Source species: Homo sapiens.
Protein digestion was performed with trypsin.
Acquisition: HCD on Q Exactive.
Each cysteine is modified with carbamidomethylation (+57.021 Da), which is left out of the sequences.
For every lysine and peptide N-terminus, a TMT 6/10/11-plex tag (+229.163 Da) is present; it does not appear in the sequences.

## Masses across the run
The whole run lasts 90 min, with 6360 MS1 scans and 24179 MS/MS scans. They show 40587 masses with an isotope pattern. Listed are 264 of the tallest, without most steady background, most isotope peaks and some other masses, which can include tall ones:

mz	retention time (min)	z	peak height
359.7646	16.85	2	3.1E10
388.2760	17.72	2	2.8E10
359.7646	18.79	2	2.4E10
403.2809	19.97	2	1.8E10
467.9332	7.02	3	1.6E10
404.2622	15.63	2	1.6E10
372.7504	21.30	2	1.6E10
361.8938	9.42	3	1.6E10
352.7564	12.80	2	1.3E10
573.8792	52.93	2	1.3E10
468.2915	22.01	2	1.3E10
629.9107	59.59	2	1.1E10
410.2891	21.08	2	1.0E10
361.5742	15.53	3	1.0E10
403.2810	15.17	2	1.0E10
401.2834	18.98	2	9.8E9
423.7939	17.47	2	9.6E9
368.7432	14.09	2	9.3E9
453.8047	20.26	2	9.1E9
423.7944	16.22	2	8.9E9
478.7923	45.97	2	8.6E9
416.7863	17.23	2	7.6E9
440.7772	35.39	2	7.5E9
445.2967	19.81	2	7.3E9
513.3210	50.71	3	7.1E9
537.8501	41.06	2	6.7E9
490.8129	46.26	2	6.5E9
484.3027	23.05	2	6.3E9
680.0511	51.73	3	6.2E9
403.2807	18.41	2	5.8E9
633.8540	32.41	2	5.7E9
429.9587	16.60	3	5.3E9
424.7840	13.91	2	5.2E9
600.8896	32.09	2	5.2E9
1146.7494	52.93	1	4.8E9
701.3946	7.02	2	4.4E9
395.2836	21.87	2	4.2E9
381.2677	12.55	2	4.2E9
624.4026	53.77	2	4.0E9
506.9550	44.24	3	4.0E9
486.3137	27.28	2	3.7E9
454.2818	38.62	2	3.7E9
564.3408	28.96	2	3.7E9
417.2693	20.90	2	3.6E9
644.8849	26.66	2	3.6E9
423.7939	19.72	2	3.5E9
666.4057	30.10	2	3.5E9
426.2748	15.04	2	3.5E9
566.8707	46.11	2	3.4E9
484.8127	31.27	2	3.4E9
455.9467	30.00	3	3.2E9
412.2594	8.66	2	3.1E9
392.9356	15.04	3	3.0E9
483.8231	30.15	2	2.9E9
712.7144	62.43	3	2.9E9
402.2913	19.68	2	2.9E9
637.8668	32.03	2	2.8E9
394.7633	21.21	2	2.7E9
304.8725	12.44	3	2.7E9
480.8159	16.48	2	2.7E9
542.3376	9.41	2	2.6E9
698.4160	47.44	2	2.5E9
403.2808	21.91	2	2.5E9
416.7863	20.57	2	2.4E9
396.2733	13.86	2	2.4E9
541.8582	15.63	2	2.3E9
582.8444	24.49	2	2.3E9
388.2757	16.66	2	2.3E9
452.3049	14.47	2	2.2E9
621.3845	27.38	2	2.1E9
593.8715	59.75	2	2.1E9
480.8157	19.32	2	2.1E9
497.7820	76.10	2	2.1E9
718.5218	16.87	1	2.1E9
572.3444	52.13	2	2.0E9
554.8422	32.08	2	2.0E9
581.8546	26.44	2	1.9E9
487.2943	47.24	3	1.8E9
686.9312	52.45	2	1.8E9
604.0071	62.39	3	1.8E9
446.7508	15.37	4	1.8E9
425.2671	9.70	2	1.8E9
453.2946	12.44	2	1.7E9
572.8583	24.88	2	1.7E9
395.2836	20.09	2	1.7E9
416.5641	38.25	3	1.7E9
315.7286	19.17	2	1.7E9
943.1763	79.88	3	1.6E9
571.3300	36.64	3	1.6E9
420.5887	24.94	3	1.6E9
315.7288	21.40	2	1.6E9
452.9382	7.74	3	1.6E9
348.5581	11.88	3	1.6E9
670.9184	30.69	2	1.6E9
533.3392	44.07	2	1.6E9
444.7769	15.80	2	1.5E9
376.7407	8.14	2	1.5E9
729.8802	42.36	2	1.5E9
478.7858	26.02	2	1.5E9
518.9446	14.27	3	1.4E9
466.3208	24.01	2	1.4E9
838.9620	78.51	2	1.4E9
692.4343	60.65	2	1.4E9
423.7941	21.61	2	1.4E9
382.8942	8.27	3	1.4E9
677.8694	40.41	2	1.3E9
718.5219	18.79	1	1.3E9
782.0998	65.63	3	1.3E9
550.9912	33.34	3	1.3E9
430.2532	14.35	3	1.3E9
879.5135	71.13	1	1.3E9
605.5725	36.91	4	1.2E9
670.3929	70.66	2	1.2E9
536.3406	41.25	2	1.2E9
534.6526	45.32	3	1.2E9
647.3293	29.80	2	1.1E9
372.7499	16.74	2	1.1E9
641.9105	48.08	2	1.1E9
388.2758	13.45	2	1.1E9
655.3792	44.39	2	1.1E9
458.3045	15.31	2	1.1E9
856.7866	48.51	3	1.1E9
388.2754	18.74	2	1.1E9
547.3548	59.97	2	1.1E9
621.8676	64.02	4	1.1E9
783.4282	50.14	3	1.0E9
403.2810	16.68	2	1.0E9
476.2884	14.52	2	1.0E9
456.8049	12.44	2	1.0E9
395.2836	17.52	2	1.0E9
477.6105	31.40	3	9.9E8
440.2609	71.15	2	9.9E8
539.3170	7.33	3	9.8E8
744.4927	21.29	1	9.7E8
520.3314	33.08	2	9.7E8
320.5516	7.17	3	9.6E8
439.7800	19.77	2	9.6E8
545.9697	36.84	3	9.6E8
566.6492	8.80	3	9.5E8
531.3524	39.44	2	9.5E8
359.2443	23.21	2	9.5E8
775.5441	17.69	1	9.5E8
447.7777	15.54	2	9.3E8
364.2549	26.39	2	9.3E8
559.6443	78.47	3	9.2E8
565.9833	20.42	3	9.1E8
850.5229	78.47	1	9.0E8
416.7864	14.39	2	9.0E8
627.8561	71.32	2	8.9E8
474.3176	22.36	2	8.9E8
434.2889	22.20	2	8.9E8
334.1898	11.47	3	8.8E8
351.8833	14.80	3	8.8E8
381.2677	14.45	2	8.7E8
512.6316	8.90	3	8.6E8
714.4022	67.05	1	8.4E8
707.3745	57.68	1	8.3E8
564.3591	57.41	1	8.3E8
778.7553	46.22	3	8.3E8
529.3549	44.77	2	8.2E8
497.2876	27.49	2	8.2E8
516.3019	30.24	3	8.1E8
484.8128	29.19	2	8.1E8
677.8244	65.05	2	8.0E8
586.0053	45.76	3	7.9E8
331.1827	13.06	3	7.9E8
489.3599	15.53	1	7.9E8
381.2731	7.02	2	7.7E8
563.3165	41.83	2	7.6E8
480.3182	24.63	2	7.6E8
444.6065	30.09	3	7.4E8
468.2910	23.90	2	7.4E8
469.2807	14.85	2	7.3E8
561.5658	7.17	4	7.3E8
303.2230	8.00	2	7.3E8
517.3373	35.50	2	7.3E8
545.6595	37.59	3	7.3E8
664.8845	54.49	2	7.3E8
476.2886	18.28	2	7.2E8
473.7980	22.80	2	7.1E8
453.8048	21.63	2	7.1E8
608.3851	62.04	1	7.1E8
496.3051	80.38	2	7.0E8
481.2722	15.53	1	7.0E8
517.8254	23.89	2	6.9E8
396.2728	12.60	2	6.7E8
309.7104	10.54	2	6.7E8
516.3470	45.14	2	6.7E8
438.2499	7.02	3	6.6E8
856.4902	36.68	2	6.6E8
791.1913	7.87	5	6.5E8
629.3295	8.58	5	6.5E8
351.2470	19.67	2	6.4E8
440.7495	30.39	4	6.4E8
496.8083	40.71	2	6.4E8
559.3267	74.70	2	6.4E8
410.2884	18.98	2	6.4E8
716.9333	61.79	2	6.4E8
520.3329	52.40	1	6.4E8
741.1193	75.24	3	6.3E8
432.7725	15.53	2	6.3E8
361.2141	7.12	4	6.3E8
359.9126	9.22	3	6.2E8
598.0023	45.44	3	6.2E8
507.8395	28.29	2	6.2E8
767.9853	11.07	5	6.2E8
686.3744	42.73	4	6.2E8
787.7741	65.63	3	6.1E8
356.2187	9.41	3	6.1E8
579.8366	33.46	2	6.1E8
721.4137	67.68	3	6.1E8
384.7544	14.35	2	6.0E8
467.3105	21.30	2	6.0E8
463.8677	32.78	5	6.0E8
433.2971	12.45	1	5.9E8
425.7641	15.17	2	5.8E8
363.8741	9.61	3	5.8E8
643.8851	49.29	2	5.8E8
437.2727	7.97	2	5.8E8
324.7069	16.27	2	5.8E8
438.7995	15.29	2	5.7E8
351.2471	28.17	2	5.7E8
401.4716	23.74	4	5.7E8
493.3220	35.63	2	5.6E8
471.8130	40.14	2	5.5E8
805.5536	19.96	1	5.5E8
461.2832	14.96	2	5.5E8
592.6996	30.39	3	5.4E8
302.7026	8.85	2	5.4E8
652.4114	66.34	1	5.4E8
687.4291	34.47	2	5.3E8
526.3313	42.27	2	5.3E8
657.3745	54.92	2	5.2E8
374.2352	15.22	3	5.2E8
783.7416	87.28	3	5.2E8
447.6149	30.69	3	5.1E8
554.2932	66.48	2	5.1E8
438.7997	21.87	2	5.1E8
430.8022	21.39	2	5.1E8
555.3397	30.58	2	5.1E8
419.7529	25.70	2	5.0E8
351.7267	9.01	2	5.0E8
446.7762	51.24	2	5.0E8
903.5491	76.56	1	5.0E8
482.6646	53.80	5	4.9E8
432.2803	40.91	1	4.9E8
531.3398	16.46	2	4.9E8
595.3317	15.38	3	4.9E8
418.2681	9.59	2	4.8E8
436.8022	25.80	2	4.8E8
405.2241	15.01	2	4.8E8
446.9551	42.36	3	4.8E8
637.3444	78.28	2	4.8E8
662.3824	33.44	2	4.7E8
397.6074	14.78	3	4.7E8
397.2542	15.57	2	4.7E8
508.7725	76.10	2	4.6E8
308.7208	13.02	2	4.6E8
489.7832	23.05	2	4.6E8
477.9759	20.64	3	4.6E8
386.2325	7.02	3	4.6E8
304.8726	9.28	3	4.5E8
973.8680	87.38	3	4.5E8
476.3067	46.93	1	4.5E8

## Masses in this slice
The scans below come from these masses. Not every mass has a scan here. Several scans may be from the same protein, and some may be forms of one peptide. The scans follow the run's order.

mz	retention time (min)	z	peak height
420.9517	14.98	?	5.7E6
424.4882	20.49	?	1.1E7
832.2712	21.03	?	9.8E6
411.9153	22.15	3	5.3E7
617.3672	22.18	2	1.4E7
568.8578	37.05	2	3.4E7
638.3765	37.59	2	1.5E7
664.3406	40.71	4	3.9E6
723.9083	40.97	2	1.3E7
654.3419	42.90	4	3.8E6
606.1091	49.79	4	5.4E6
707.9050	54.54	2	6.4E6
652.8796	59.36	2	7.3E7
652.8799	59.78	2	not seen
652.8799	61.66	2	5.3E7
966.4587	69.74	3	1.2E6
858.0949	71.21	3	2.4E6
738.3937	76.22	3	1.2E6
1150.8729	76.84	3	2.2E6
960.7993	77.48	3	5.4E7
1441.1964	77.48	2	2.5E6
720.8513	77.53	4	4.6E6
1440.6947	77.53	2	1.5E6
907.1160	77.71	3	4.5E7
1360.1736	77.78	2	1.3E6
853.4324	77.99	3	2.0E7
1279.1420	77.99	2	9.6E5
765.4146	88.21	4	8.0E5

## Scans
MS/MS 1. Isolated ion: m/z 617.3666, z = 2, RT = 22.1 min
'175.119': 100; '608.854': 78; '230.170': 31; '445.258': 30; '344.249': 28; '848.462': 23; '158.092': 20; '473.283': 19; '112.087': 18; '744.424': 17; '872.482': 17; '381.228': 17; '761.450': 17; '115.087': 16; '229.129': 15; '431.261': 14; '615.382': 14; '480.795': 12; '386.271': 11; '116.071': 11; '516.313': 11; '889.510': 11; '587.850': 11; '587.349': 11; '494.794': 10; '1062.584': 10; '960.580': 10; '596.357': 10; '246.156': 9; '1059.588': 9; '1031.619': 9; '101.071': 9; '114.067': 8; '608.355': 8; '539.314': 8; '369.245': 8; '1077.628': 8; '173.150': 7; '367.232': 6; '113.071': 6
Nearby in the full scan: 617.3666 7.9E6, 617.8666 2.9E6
Assignment: RFVEQVAR [98%]
Peak annotations:
101.071 → imm(Q)
112.087 → imm(R-NH3)
158.092 → y1-NH3
175.119 → y1
229.129 → y2-NH3
230.170 → tag ion
246.156 → y2
381.228 → b4²⁺
386.271 → b1
445.258 → b5²⁺
473.283 → y4
494.794 → b6²⁺
516.313 → b2-NH3
608.854 → precursor-NH3²⁺
615.382 → b3-NH3
744.424 → b4-NH3
761.450 → b4
848.462 → y7
872.482 → b5-NH3
889.510 → b5

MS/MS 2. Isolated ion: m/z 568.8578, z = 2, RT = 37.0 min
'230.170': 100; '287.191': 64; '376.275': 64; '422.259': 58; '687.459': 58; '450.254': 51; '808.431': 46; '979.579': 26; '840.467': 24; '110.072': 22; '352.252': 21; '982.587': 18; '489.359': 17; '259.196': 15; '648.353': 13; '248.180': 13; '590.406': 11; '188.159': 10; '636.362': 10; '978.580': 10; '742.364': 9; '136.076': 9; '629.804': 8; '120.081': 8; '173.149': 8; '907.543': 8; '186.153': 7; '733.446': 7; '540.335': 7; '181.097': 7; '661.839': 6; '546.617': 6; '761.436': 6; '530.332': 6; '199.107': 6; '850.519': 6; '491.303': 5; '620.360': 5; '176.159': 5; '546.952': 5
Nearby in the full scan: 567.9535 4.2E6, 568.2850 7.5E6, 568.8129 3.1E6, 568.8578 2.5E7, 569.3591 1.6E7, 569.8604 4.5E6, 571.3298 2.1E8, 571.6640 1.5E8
Assignment: unassigned

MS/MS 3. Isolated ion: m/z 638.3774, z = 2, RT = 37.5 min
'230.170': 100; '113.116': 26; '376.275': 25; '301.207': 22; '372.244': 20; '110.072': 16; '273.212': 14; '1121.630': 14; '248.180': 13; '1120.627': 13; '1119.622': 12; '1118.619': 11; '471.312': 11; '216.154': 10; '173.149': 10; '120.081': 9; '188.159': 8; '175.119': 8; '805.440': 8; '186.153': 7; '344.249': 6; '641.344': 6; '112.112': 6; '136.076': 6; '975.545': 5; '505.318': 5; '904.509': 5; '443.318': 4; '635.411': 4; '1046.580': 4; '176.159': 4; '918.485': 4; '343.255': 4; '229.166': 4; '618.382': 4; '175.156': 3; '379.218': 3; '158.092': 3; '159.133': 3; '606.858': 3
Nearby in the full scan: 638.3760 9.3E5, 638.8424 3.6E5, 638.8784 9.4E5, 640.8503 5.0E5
Assignment: AAVFH[Oxidation]EK [90%]
Peak annotations:
110.072 → imm(H)
120.081 → imm(F)
230.170 → tag ion
273.212 → a1
301.207 → b1
344.249 → a2
372.244 → b2
376.275 → y1
443.318 → a3
471.312 → b3
505.318 → y2
618.382 → b4
641.344 → y3-NH3
805.440 → y4
904.509 → y5
975.545 → y6

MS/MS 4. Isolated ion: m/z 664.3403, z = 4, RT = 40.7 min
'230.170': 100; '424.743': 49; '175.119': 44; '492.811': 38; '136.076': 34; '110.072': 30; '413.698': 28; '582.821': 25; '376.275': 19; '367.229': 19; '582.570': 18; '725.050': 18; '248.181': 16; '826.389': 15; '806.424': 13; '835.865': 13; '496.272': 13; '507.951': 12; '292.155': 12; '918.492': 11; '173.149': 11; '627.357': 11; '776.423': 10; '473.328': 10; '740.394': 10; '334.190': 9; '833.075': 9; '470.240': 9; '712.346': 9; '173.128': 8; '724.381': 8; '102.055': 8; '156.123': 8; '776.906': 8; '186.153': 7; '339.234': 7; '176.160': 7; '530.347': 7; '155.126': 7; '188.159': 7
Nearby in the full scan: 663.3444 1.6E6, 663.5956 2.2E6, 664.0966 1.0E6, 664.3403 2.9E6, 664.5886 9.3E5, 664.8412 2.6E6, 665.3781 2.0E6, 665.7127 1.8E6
Assignment: HESENLYSIACDKPQQVR with a sodium ion in place of a proton (+21.982 Da) (unlocalised) [90%]
Peak annotations:
102.055 → imm(E)
110.072 → imm(H)
136.076 → imm(Y)
175.119 → y1
230.170 → tag ion
292.155 → b3²⁺
339.234 → a1
367.229 → b1
413.698 → b5²⁺
470.240 → b6²⁺
492.811 → y6²⁺
496.272 → b2
627.357 → y5
712.346 → b4
724.381 → y10-H2O²⁺
776.906 → y11²⁺
826.389 → b5
835.865 → b12²⁺

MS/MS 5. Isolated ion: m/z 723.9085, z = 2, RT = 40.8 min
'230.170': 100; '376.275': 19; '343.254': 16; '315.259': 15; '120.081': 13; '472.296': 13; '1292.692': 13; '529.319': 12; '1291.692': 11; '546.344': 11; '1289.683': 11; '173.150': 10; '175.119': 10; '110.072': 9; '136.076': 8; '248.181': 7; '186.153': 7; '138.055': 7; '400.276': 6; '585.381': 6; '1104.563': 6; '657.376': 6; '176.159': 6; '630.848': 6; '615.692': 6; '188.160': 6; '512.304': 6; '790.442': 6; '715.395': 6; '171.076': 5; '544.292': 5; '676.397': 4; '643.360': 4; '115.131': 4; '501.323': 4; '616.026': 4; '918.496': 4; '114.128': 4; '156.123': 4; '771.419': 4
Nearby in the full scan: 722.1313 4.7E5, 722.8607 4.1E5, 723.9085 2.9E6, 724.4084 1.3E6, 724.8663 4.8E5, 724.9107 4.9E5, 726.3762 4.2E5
Assignment: LGEQNFH[Oxidation]K [70%]
Peak annotations:
110.072 → imm(H)
120.081 → imm(F)
230.170 → tag ion
315.259 → a1
343.254 → b1
376.275 → y1
400.276 → b2
501.323 → a3
512.304 → y2-NH3
529.319 → b3
657.376 → b4
676.397 → y3
715.395 → precursor-NH3²⁺
771.419 → b5
790.442 → y4
918.496 → b6
1104.563 → y7

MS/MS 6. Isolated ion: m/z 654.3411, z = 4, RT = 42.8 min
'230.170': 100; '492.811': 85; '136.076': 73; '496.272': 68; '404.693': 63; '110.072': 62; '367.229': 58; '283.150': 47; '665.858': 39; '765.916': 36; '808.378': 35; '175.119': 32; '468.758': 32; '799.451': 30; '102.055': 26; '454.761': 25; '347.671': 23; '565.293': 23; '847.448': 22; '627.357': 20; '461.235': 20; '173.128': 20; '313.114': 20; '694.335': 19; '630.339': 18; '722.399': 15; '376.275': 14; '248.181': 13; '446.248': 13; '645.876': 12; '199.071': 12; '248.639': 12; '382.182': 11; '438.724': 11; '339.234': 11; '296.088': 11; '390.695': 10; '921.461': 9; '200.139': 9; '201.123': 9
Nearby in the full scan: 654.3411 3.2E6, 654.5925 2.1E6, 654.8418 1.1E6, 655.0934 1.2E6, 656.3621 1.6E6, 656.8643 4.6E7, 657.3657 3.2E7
Relative to scan 4, the neutral mass is about 40.00 Da lighter. The peaks in common include that scan's b1, b2, y1, y5 and y6²⁺.
Assignment: HES[Dehydrated]ENLYSIACDKPQQVR [85%]
Peak annotations:
102.055 → imm(E)
110.072 → imm(H)
136.076 → imm(Y)
173.128 → int(SI-CO)
175.119 → y1
199.071 → int(ES[Dehydrated])
201.123 → int(SI)
230.170 → tag ion
248.639 → b2²⁺
283.150 → b3²⁺
313.114 → int(S[Dehydrated]EN)
339.234 → a1
347.671 → b4²⁺
367.229 → b1
404.693 → b5²⁺
461.235 → b6²⁺
492.811 → y6²⁺
496.272 → b2
565.293 → b3
627.357 → y5
630.339 → y8²⁺
665.858 → y9²⁺
694.335 → b4
722.399 → y10²⁺
765.916 → y11²⁺
808.378 → b5
847.448 → y12²⁺
921.461 → b6

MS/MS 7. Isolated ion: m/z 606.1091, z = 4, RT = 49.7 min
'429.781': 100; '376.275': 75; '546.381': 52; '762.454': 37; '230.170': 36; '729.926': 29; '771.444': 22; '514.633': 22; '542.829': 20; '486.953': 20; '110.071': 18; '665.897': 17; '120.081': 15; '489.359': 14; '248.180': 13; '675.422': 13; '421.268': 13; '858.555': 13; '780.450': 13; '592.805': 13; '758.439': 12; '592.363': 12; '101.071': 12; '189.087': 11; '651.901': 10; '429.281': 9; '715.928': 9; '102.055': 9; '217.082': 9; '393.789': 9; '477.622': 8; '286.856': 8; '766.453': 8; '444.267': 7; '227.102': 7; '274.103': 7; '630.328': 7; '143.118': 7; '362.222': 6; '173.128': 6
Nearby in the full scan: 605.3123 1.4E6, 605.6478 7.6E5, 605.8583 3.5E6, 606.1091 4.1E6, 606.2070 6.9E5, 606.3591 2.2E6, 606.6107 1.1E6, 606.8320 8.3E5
Assignment: RKDPEVFQTVSEGLK selected as M+1 [99%]
Peak annotations:
101.071 → imm(Q)
102.055 → imm(E)
120.081 → imm(F)
189.087 → int(SE-CO)
217.082 → int(SE)
227.102 → int(PE)
230.170 → tag ion
274.103 → int(SEG)
286.856 → b3³⁺
362.222 → b5³⁺
376.275 → y1
421.268 → b3-NH3²⁺
429.781 → b3²⁺
444.267 → b7³⁺
486.953 → b8³⁺
489.359 → y2
542.829 → b5²⁺
546.381 → y3
592.363 → b6²⁺
665.897 → b7²⁺
675.422 → y4
729.926 → b8²⁺
762.454 → y5
771.444 → b9-H2O²⁺
780.450 → b9²⁺
858.555 → b3

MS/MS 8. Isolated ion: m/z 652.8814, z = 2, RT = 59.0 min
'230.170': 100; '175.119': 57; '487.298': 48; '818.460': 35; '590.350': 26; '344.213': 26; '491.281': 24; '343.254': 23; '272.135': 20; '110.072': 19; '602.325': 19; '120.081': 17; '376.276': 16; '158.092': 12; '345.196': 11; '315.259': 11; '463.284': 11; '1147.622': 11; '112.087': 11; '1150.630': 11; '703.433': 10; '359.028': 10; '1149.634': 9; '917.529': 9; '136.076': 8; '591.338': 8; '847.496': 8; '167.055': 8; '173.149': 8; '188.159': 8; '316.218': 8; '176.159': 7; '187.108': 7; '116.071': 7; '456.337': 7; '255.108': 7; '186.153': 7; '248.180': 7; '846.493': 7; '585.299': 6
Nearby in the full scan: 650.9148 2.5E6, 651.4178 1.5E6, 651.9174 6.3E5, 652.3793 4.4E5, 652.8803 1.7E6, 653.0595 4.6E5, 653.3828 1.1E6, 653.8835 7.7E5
Assignment: NFVIN[Deamidated]VVNR [99%]
Peak annotations:
112.087 → imm(R-NH3)
120.081 → imm(F)
158.092 → y1-NH3
175.119 → y1
230.170 → tag ion
272.135 → y2-NH3
316.218 → a1
344.213 → b1
463.284 → a2
487.298 → y4
491.281 → b2
585.299 → y5-NH3
590.350 → b3
602.325 → y5
703.433 → b4
818.460 → b5
917.529 → b6

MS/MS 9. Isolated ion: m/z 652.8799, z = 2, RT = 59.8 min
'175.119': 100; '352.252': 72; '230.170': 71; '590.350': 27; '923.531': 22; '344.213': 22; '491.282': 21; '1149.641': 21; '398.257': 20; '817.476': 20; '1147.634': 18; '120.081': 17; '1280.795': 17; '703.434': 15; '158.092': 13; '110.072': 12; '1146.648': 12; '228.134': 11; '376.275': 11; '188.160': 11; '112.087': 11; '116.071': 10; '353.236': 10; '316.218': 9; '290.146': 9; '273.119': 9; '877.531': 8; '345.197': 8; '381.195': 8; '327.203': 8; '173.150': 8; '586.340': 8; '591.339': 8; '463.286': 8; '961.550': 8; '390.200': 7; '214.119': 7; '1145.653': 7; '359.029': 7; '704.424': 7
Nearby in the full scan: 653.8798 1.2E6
Same precursor as scan 8. A modification may sit on another residue here, which would move the fragments between the two sites. The peaks in common include scan 8's b1, b2, b3, b4 and y1.
Assignment: NFVINVVN[Deamidated]R [99%]
Peak annotations:
112.087 → imm(R-NH3)
120.081 → imm(F)
158.092 → y1-NH3
175.119 → y1
230.170 → tag ion
273.119 → y2-NH3
290.146 → y2
316.218 → a1
327.203 → int(VIN)
344.213 → b1
463.286 → a2
491.282 → b2
590.350 → b3
703.434 → b4
817.476 → b5
961.550 → y8

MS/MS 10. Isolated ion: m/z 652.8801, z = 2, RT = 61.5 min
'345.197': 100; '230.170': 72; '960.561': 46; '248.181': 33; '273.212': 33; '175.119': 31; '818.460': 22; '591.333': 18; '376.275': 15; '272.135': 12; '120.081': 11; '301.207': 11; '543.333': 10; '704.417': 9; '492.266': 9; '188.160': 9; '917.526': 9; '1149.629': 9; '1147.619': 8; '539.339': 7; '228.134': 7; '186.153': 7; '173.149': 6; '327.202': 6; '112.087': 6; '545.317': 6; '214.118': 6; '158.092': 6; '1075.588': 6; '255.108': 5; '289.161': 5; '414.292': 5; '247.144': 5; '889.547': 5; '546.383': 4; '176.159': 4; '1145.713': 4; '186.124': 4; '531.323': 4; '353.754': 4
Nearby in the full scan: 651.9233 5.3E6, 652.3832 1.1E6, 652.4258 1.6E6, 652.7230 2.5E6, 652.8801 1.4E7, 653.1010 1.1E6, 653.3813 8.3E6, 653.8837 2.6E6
Same precursor as scan 8, but 2 min later. A modification may sit on another residue here, which would move the fragments between the two sites. Recurring here: that scan's b5, b6 and y1.
Assignment: N[Deamidated]FVINVVNR [99%]
Peak annotations:
112.087 → imm(R-NH3)
120.081 → imm(F)
158.092 → y1-NH3
175.119 → y1
186.124 → int(NV-CO)
214.118 → int(NV)
228.134 → int(IN)
230.170 → tag ion
247.144 → int(FV)
272.135 → y2-NH3
289.161 → y2
327.202 → int(VIN)
345.197 → b1
492.266 → b2
591.333 → b3
704.417 → b4
818.460 → b5
917.526 → b6
960.561 → y8

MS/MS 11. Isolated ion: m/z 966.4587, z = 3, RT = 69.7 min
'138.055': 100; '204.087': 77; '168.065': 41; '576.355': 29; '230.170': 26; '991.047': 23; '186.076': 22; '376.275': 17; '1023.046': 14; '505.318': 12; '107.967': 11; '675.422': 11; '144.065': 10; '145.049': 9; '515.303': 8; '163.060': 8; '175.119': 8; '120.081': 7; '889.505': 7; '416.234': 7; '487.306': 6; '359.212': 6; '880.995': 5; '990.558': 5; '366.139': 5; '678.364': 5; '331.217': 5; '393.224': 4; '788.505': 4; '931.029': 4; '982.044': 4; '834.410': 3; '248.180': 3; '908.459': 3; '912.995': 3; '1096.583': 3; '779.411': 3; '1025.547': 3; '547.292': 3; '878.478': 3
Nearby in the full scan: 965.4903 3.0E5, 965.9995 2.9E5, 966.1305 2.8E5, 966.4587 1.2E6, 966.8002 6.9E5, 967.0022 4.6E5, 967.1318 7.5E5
Assignment: unidentified

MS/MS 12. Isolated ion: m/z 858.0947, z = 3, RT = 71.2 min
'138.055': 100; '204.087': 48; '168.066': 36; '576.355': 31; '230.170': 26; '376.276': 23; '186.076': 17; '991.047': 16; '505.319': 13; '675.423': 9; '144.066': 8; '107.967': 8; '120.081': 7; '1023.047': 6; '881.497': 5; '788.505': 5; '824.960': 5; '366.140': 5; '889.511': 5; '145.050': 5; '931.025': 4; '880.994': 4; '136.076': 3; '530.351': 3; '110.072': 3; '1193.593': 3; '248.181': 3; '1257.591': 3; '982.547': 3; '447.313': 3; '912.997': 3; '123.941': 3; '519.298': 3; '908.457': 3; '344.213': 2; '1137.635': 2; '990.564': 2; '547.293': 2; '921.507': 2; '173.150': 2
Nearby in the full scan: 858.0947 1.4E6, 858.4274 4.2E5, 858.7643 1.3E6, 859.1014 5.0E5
Assignment: N[Glycan:HexNAc2Hex2]M[Oxidation]TLFSDLVAEK [90%]
Peak annotations:
120.081 → imm(F)
138.055 → ox HexNAc fragment
144.066 → ox HexNAc fragment
168.066 → ox HexNAc-2H2O
186.076 → ox HexNAc-H2O
204.087 → ox HexNAc
230.170 → tag ion
344.213 → b1
366.140 → ox HexHexNAc
376.276 → y1
505.319 → y2
576.355 → y3
675.423 → y4
788.505 → y5
921.507 → Y0²⁺
990.564 → y7
1023.047 → Y1²⁺
1137.635 → y8

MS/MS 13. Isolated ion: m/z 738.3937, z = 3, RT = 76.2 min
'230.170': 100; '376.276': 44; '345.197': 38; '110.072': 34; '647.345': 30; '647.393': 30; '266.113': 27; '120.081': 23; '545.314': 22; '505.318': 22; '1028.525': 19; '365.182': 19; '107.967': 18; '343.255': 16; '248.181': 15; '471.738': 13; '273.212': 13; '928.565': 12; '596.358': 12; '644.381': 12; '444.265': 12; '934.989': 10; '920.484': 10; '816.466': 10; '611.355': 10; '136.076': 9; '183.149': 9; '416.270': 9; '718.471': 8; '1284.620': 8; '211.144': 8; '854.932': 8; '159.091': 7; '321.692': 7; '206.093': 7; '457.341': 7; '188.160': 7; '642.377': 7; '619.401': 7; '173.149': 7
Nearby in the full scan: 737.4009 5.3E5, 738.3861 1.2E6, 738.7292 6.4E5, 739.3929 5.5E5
Assignment: DVTVTAIGIGDMFHEK with a sodium ion in place of a proton (+21.982 Da) (unlocalised) [90%]
Peak annotations:
110.072 → imm(H)
120.081 → imm(F)
230.170 → tag ion
321.692 → y3²⁺
345.197 → b1
376.276 → y1
416.270 → a2
444.265 → b2
505.318 → y2
545.314 → b3
642.377 → y3
644.381 → b4
816.466 → b6
854.932 → b14²⁺
920.484 → y5
934.989 → y15²⁺
1284.620 → y9

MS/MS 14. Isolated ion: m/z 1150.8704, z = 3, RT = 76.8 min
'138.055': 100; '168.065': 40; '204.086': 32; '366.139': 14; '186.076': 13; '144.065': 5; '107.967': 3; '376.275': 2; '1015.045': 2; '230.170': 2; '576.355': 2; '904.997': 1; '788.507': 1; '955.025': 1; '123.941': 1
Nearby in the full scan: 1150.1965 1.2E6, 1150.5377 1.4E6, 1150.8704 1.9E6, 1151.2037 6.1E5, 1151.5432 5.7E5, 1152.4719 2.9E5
Assignment: no reliable match

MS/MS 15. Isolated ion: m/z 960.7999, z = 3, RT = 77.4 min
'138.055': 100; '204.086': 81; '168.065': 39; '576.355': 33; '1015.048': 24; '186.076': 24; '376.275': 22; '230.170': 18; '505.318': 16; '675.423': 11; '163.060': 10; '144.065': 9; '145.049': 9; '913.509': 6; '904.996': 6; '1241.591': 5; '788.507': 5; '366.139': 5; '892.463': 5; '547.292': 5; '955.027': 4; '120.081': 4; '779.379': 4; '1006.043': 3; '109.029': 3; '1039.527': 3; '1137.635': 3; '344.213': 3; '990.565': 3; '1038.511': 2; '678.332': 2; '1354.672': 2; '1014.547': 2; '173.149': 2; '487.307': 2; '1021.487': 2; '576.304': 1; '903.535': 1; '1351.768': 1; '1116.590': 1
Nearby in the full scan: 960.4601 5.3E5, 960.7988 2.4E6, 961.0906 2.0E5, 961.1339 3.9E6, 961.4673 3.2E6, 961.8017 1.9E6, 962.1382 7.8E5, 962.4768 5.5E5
Assignment: N[Glycan:HexNAc2Hex4]MTLFSDLVAEK [90%]
Peak annotations:
120.081 → imm(F)
138.055 → ox HexNAc fragment
144.065 → ox HexNAc fragment
168.065 → ox HexNAc-2H2O
186.076 → ox HexNAc-H2O
204.086 → ox HexNAc
230.170 → tag ion
344.213 → b1
366.139 → ox HexHexNAc
376.275 → y1
487.307 → y2-H2O
505.318 → y2
576.304 → b3
576.355 → y3
675.423 → y4
788.507 → y5
903.535 → y6
913.509 → Y0²⁺
990.565 → y7
1015.048 → Y1²⁺
1021.487 → b7-NH3
1038.511 → b7
1116.590 → Y2²⁺
1137.635 → y8
1351.768 → y10

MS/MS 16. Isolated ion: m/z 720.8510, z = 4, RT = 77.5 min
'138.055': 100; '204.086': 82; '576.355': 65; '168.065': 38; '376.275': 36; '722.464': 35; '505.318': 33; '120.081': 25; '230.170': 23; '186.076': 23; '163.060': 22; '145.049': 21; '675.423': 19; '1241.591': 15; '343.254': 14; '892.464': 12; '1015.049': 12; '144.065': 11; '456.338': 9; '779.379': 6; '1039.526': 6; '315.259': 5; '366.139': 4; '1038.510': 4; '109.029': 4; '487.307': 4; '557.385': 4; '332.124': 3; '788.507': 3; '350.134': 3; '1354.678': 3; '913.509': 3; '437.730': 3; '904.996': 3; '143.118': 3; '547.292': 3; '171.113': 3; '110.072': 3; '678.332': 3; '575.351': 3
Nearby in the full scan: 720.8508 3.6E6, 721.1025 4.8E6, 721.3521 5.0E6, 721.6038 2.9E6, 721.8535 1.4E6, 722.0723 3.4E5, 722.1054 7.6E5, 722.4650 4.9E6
Assignment: N[Glycan:HexNAc2Hex4]MTLFSDLVAEK [90%]
Peak annotations:
120.081 → imm(F)
138.055 → ox HexNAc fragment
143.118 → int(VA-CO)
144.065 → ox HexNAc fragment
168.065 → ox HexNAc-2H2O
171.113 → int(VA)
186.076 → ox HexNAc-H2O
204.086 → ox HexNAc
230.170 → tag ion
332.124 → int(FSD-H2O)
350.134 → int(FSD)
366.139 → ox HexHexNAc
376.275 → y1
487.307 → y2-H2O
505.318 → y2
576.355 → y3
675.423 → y4
788.507 → y5
913.509 → Y0²⁺
1015.049 → Y1²⁺
1038.510 → b7

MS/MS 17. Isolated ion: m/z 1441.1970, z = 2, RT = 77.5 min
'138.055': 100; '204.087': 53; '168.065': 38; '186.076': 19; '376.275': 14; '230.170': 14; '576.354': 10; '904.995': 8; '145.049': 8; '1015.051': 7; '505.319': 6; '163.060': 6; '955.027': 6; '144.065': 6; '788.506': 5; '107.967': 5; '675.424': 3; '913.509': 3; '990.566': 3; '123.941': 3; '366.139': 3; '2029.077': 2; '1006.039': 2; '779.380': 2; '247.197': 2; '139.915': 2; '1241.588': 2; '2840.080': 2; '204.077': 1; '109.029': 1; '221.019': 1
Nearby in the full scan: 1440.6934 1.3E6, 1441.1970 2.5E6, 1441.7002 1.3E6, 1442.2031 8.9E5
Assignment: N[Glycan:HexNAc2Hex4]MTLFSDLVAEK selected as M+1 [90%]
Peak annotations:
138.055 → ox HexNAc fragment
144.065 → ox HexNAc fragment
168.065 → ox HexNAc-2H2O
186.076 → ox HexNAc-H2O
204.087 → ox HexNAc
230.170 → tag ion
366.139 → ox HexHexNAc
376.275 → y1
505.319 → y2
576.354 → y3
675.424 → y4
788.506 → y5
913.509 → Y0²⁺
990.566 → y7
1015.051 → Y1²⁺
2029.077 → Y1

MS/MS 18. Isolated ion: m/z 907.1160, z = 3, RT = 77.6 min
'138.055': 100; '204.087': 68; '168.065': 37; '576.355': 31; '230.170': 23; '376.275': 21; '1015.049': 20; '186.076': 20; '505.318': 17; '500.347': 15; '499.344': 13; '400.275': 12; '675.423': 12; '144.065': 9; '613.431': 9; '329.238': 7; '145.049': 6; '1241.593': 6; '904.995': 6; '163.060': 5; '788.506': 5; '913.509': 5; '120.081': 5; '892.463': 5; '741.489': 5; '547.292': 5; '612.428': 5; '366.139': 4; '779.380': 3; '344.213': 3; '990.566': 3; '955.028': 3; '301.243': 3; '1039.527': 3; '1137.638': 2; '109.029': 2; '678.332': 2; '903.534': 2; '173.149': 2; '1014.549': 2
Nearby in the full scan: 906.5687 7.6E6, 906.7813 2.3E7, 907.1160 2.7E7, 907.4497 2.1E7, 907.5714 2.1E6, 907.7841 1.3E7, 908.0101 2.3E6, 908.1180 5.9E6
Assignment: N[Glycan:HexNAc2Hex3]MTLFSDLVAEK selected as M+1 [90%]
Peak annotations:
120.081 → imm(F)
138.055 → ox HexNAc fragment
144.065 → ox HexNAc fragment
168.065 → ox HexNAc-2H2O
186.076 → ox HexNAc-H2O
204.087 → ox HexNAc
230.170 → tag ion
344.213 → b1
366.139 → ox HexHexNAc
376.275 → y1
505.318 → y2
576.355 → y3
675.423 → y4
788.506 → y5
903.534 → y6
913.509 → Y0²⁺
990.566 → y7
1015.049 → Y1²⁺
1137.638 → y8

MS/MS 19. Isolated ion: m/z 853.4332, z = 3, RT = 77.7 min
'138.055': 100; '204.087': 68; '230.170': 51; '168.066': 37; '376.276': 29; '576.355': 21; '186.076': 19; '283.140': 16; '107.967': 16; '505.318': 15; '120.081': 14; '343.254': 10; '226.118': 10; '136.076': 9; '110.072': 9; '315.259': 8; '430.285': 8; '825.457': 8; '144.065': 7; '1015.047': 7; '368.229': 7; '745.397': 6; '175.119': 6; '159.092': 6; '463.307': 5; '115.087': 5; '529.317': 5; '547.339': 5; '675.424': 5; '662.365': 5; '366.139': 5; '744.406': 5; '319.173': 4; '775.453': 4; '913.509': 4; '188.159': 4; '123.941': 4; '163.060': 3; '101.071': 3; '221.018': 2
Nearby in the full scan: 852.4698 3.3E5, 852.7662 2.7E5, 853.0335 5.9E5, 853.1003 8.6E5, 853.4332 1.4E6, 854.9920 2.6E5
Assignment: N[Glycan:HexNAc2Hex2]MTLFSDLVAEK selected as M+2 [90%]
Peak annotations:
120.081 → imm(F)
138.055 → ox HexNAc fragment
144.065 → ox HexNAc fragment
168.066 → ox HexNAc-2H2O
186.076 → ox HexNAc-H2O
204.087 → ox HexNAc
230.170 → tag ion
366.139 → ox HexHexNAc
376.276 → y1
505.318 → y2
576.355 → y3
675.424 → y4
913.509 → Y0²⁺
1015.047 → Y1²⁺

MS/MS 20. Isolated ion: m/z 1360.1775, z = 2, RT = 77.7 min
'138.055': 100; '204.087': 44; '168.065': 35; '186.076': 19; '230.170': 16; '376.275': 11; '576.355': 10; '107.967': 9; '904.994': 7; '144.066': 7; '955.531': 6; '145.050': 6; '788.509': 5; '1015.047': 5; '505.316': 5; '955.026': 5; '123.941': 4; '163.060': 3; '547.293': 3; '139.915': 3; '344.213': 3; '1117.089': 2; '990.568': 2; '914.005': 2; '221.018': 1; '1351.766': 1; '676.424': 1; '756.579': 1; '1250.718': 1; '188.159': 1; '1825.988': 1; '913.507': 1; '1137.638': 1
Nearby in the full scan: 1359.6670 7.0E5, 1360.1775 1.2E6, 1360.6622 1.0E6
Assignment: N[Glycan:HexNAc2Hex3]MTLFSDLVAEK selected as M+1 [90%]
Peak annotations:
138.055 → ox HexNAc fragment
144.066 → ox HexNAc fragment
168.065 → ox HexNAc-2H2O
186.076 → ox HexNAc-H2O
204.087 → ox HexNAc
230.170 → tag ion
344.213 → b1
376.275 → y1
505.316 → y2
576.355 → y3
788.509 → y5
913.507 → Y0²⁺
914.005 → Y0²⁺ M+1
990.568 → y7
1015.047 → Y1²⁺
1137.638 → y8
1250.718 → y9
1351.766 → y10

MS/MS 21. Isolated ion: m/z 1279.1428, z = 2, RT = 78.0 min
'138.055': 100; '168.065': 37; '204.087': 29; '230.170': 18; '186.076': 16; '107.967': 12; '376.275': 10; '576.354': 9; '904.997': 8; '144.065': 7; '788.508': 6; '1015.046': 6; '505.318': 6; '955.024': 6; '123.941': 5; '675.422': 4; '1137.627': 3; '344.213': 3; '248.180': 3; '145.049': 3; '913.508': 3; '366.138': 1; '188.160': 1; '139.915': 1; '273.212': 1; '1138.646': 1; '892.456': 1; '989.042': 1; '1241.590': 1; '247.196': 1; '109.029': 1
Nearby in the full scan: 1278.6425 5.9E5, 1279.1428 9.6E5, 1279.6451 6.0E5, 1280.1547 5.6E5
Assignment: N[Glycan:HexNAc2Hex2]MTLFSDLVAEK selected as M+1 [90%]
Peak annotations:
138.055 → ox HexNAc fragment
144.065 → ox HexNAc fragment
168.065 → ox HexNAc-2H2O
186.076 → ox HexNAc-H2O
204.087 → ox HexNAc
230.170 → tag ion
344.213 → b1
366.138 → ox HexHexNAc
376.275 → y1
505.318 → y2
576.354 → y3
675.422 → y4
788.508 → y5
913.508 → Y0²⁺
1015.046 → Y1²⁺
1137.627 → y8

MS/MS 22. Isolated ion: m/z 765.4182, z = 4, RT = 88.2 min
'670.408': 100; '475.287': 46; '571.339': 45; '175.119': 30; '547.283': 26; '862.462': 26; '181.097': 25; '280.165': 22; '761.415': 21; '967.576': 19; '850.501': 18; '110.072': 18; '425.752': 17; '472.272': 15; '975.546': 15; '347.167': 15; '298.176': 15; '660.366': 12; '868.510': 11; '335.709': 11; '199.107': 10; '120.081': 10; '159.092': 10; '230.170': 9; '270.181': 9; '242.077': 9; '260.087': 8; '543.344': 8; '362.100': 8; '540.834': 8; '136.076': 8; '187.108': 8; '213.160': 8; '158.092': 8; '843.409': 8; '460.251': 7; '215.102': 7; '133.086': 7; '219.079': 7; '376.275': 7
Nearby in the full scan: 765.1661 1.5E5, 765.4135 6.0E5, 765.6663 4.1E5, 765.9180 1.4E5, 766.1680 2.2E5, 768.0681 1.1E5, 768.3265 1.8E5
Assignment: QNVVPTVLALGSDVDMDVLTTLSLGDR selected as M+1 [99%]
Peak annotations:
158.092 → y1-NH3
175.119 → y1
181.097 → int(PT-H2O)
187.108 → int(DV-CO)
199.107 → int(PT)
213.160 → int(VL)
215.102 → int(DV)
230.170 → tag ion
242.077 → int(GSD-H2O)
260.087 → int(GSD)
280.165 → int(VPT-H2O)
298.176 → int(VPT)
347.167 → y3
362.100 → int(DMD)
460.251 → y4
472.272 → b2
543.344 → a3
547.283 → y5
571.339 → b3
660.366 → y6
670.408 → b4
761.415 → y7
850.501 → b6-H2O
862.462 → y8
868.510 → b6
967.576 → b7
975.546 → y9

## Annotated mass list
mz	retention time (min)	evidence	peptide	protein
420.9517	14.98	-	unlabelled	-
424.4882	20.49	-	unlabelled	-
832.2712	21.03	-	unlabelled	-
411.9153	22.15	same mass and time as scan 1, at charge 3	RFVEQVAR	COL6A2
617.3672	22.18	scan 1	RFVEQVAR	COL6A2
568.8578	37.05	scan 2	unlabelled	-
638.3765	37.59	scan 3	AAVFH[Oxidation]EK	COL6A2
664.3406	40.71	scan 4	HESENLYSIACDKPQQVR + a sodium ion in place of a proton (+21.982 Da) (site open)	COL6A2
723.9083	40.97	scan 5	LGEQNFH[Oxidation]K (uncertain)	COL6A2, if the peptide is right
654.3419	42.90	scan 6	HES[Dehydrated]ENLYSIACDKPQQVR	COL6A2
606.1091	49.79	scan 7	RKDPEVFQTVSEGLK selected as M+1	EHD3
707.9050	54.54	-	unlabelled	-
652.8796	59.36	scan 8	NFVIN[Deamidated]VVNR	COL6A2
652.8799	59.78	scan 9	NFVINVVN[Deamidated]R	COL6A2
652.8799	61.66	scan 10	N[Deamidated]FVINVVNR	COL6A2
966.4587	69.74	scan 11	unlabelled	-
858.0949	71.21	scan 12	N[Glycan:HexNAc2Hex2]M[Oxidation]TLFSDLVAEK	COL6A2
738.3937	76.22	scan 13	DVTVTAIGIGDMFHEK with a sodium ion in place of a proton (+21.982 Da); the site is not settled	COL6A2
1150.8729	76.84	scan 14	unlabelled	-
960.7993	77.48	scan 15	N[Glycan:HexNAc2Hex4]MTLFSDLVAEK	COL6A2
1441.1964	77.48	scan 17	N[Glycan:HexNAc2Hex4]MTLFSDLVAEK selected as M+1	COL6A2
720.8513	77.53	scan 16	N[Glycan:HexNAc2Hex4]MTLFSDLVAEK	COL6A2
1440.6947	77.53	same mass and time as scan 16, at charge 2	N[Glycan:HexNAc2Hex4]MTLFSDLVAEK	COL6A2
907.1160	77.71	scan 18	N[Glycan:HexNAc2Hex3]MTLFSDLVAEK selected as M+1	COL6A2
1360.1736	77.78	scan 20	N[Glycan:HexNAc2Hex3]MTLFSDLVAEK selected as M+1	COL6A2
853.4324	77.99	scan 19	N[Glycan:HexNAc2Hex2]MTLFSDLVAEK selected as M+2	COL6A2
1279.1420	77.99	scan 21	N[Glycan:HexNAc2Hex2]MTLFSDLVAEK selected as M+1	COL6A2
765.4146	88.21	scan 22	QNVVPTVLALGSDVDMDVLTTLSLGDR selected as M+1	COL6A2

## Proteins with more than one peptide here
- Scans 1, 3, 4, 6, 8, 9, 10, 12, 13, 15, 16, 17, 18, 19, 20, 21 and 22: 7 peptides of Collagen alpha-2(VI) chain (COL6A2, P12110). These scans cover residues 636-644, 751-796, 854-861 and 967-1000 of its 1019 residues. Scan 5 may belong here too.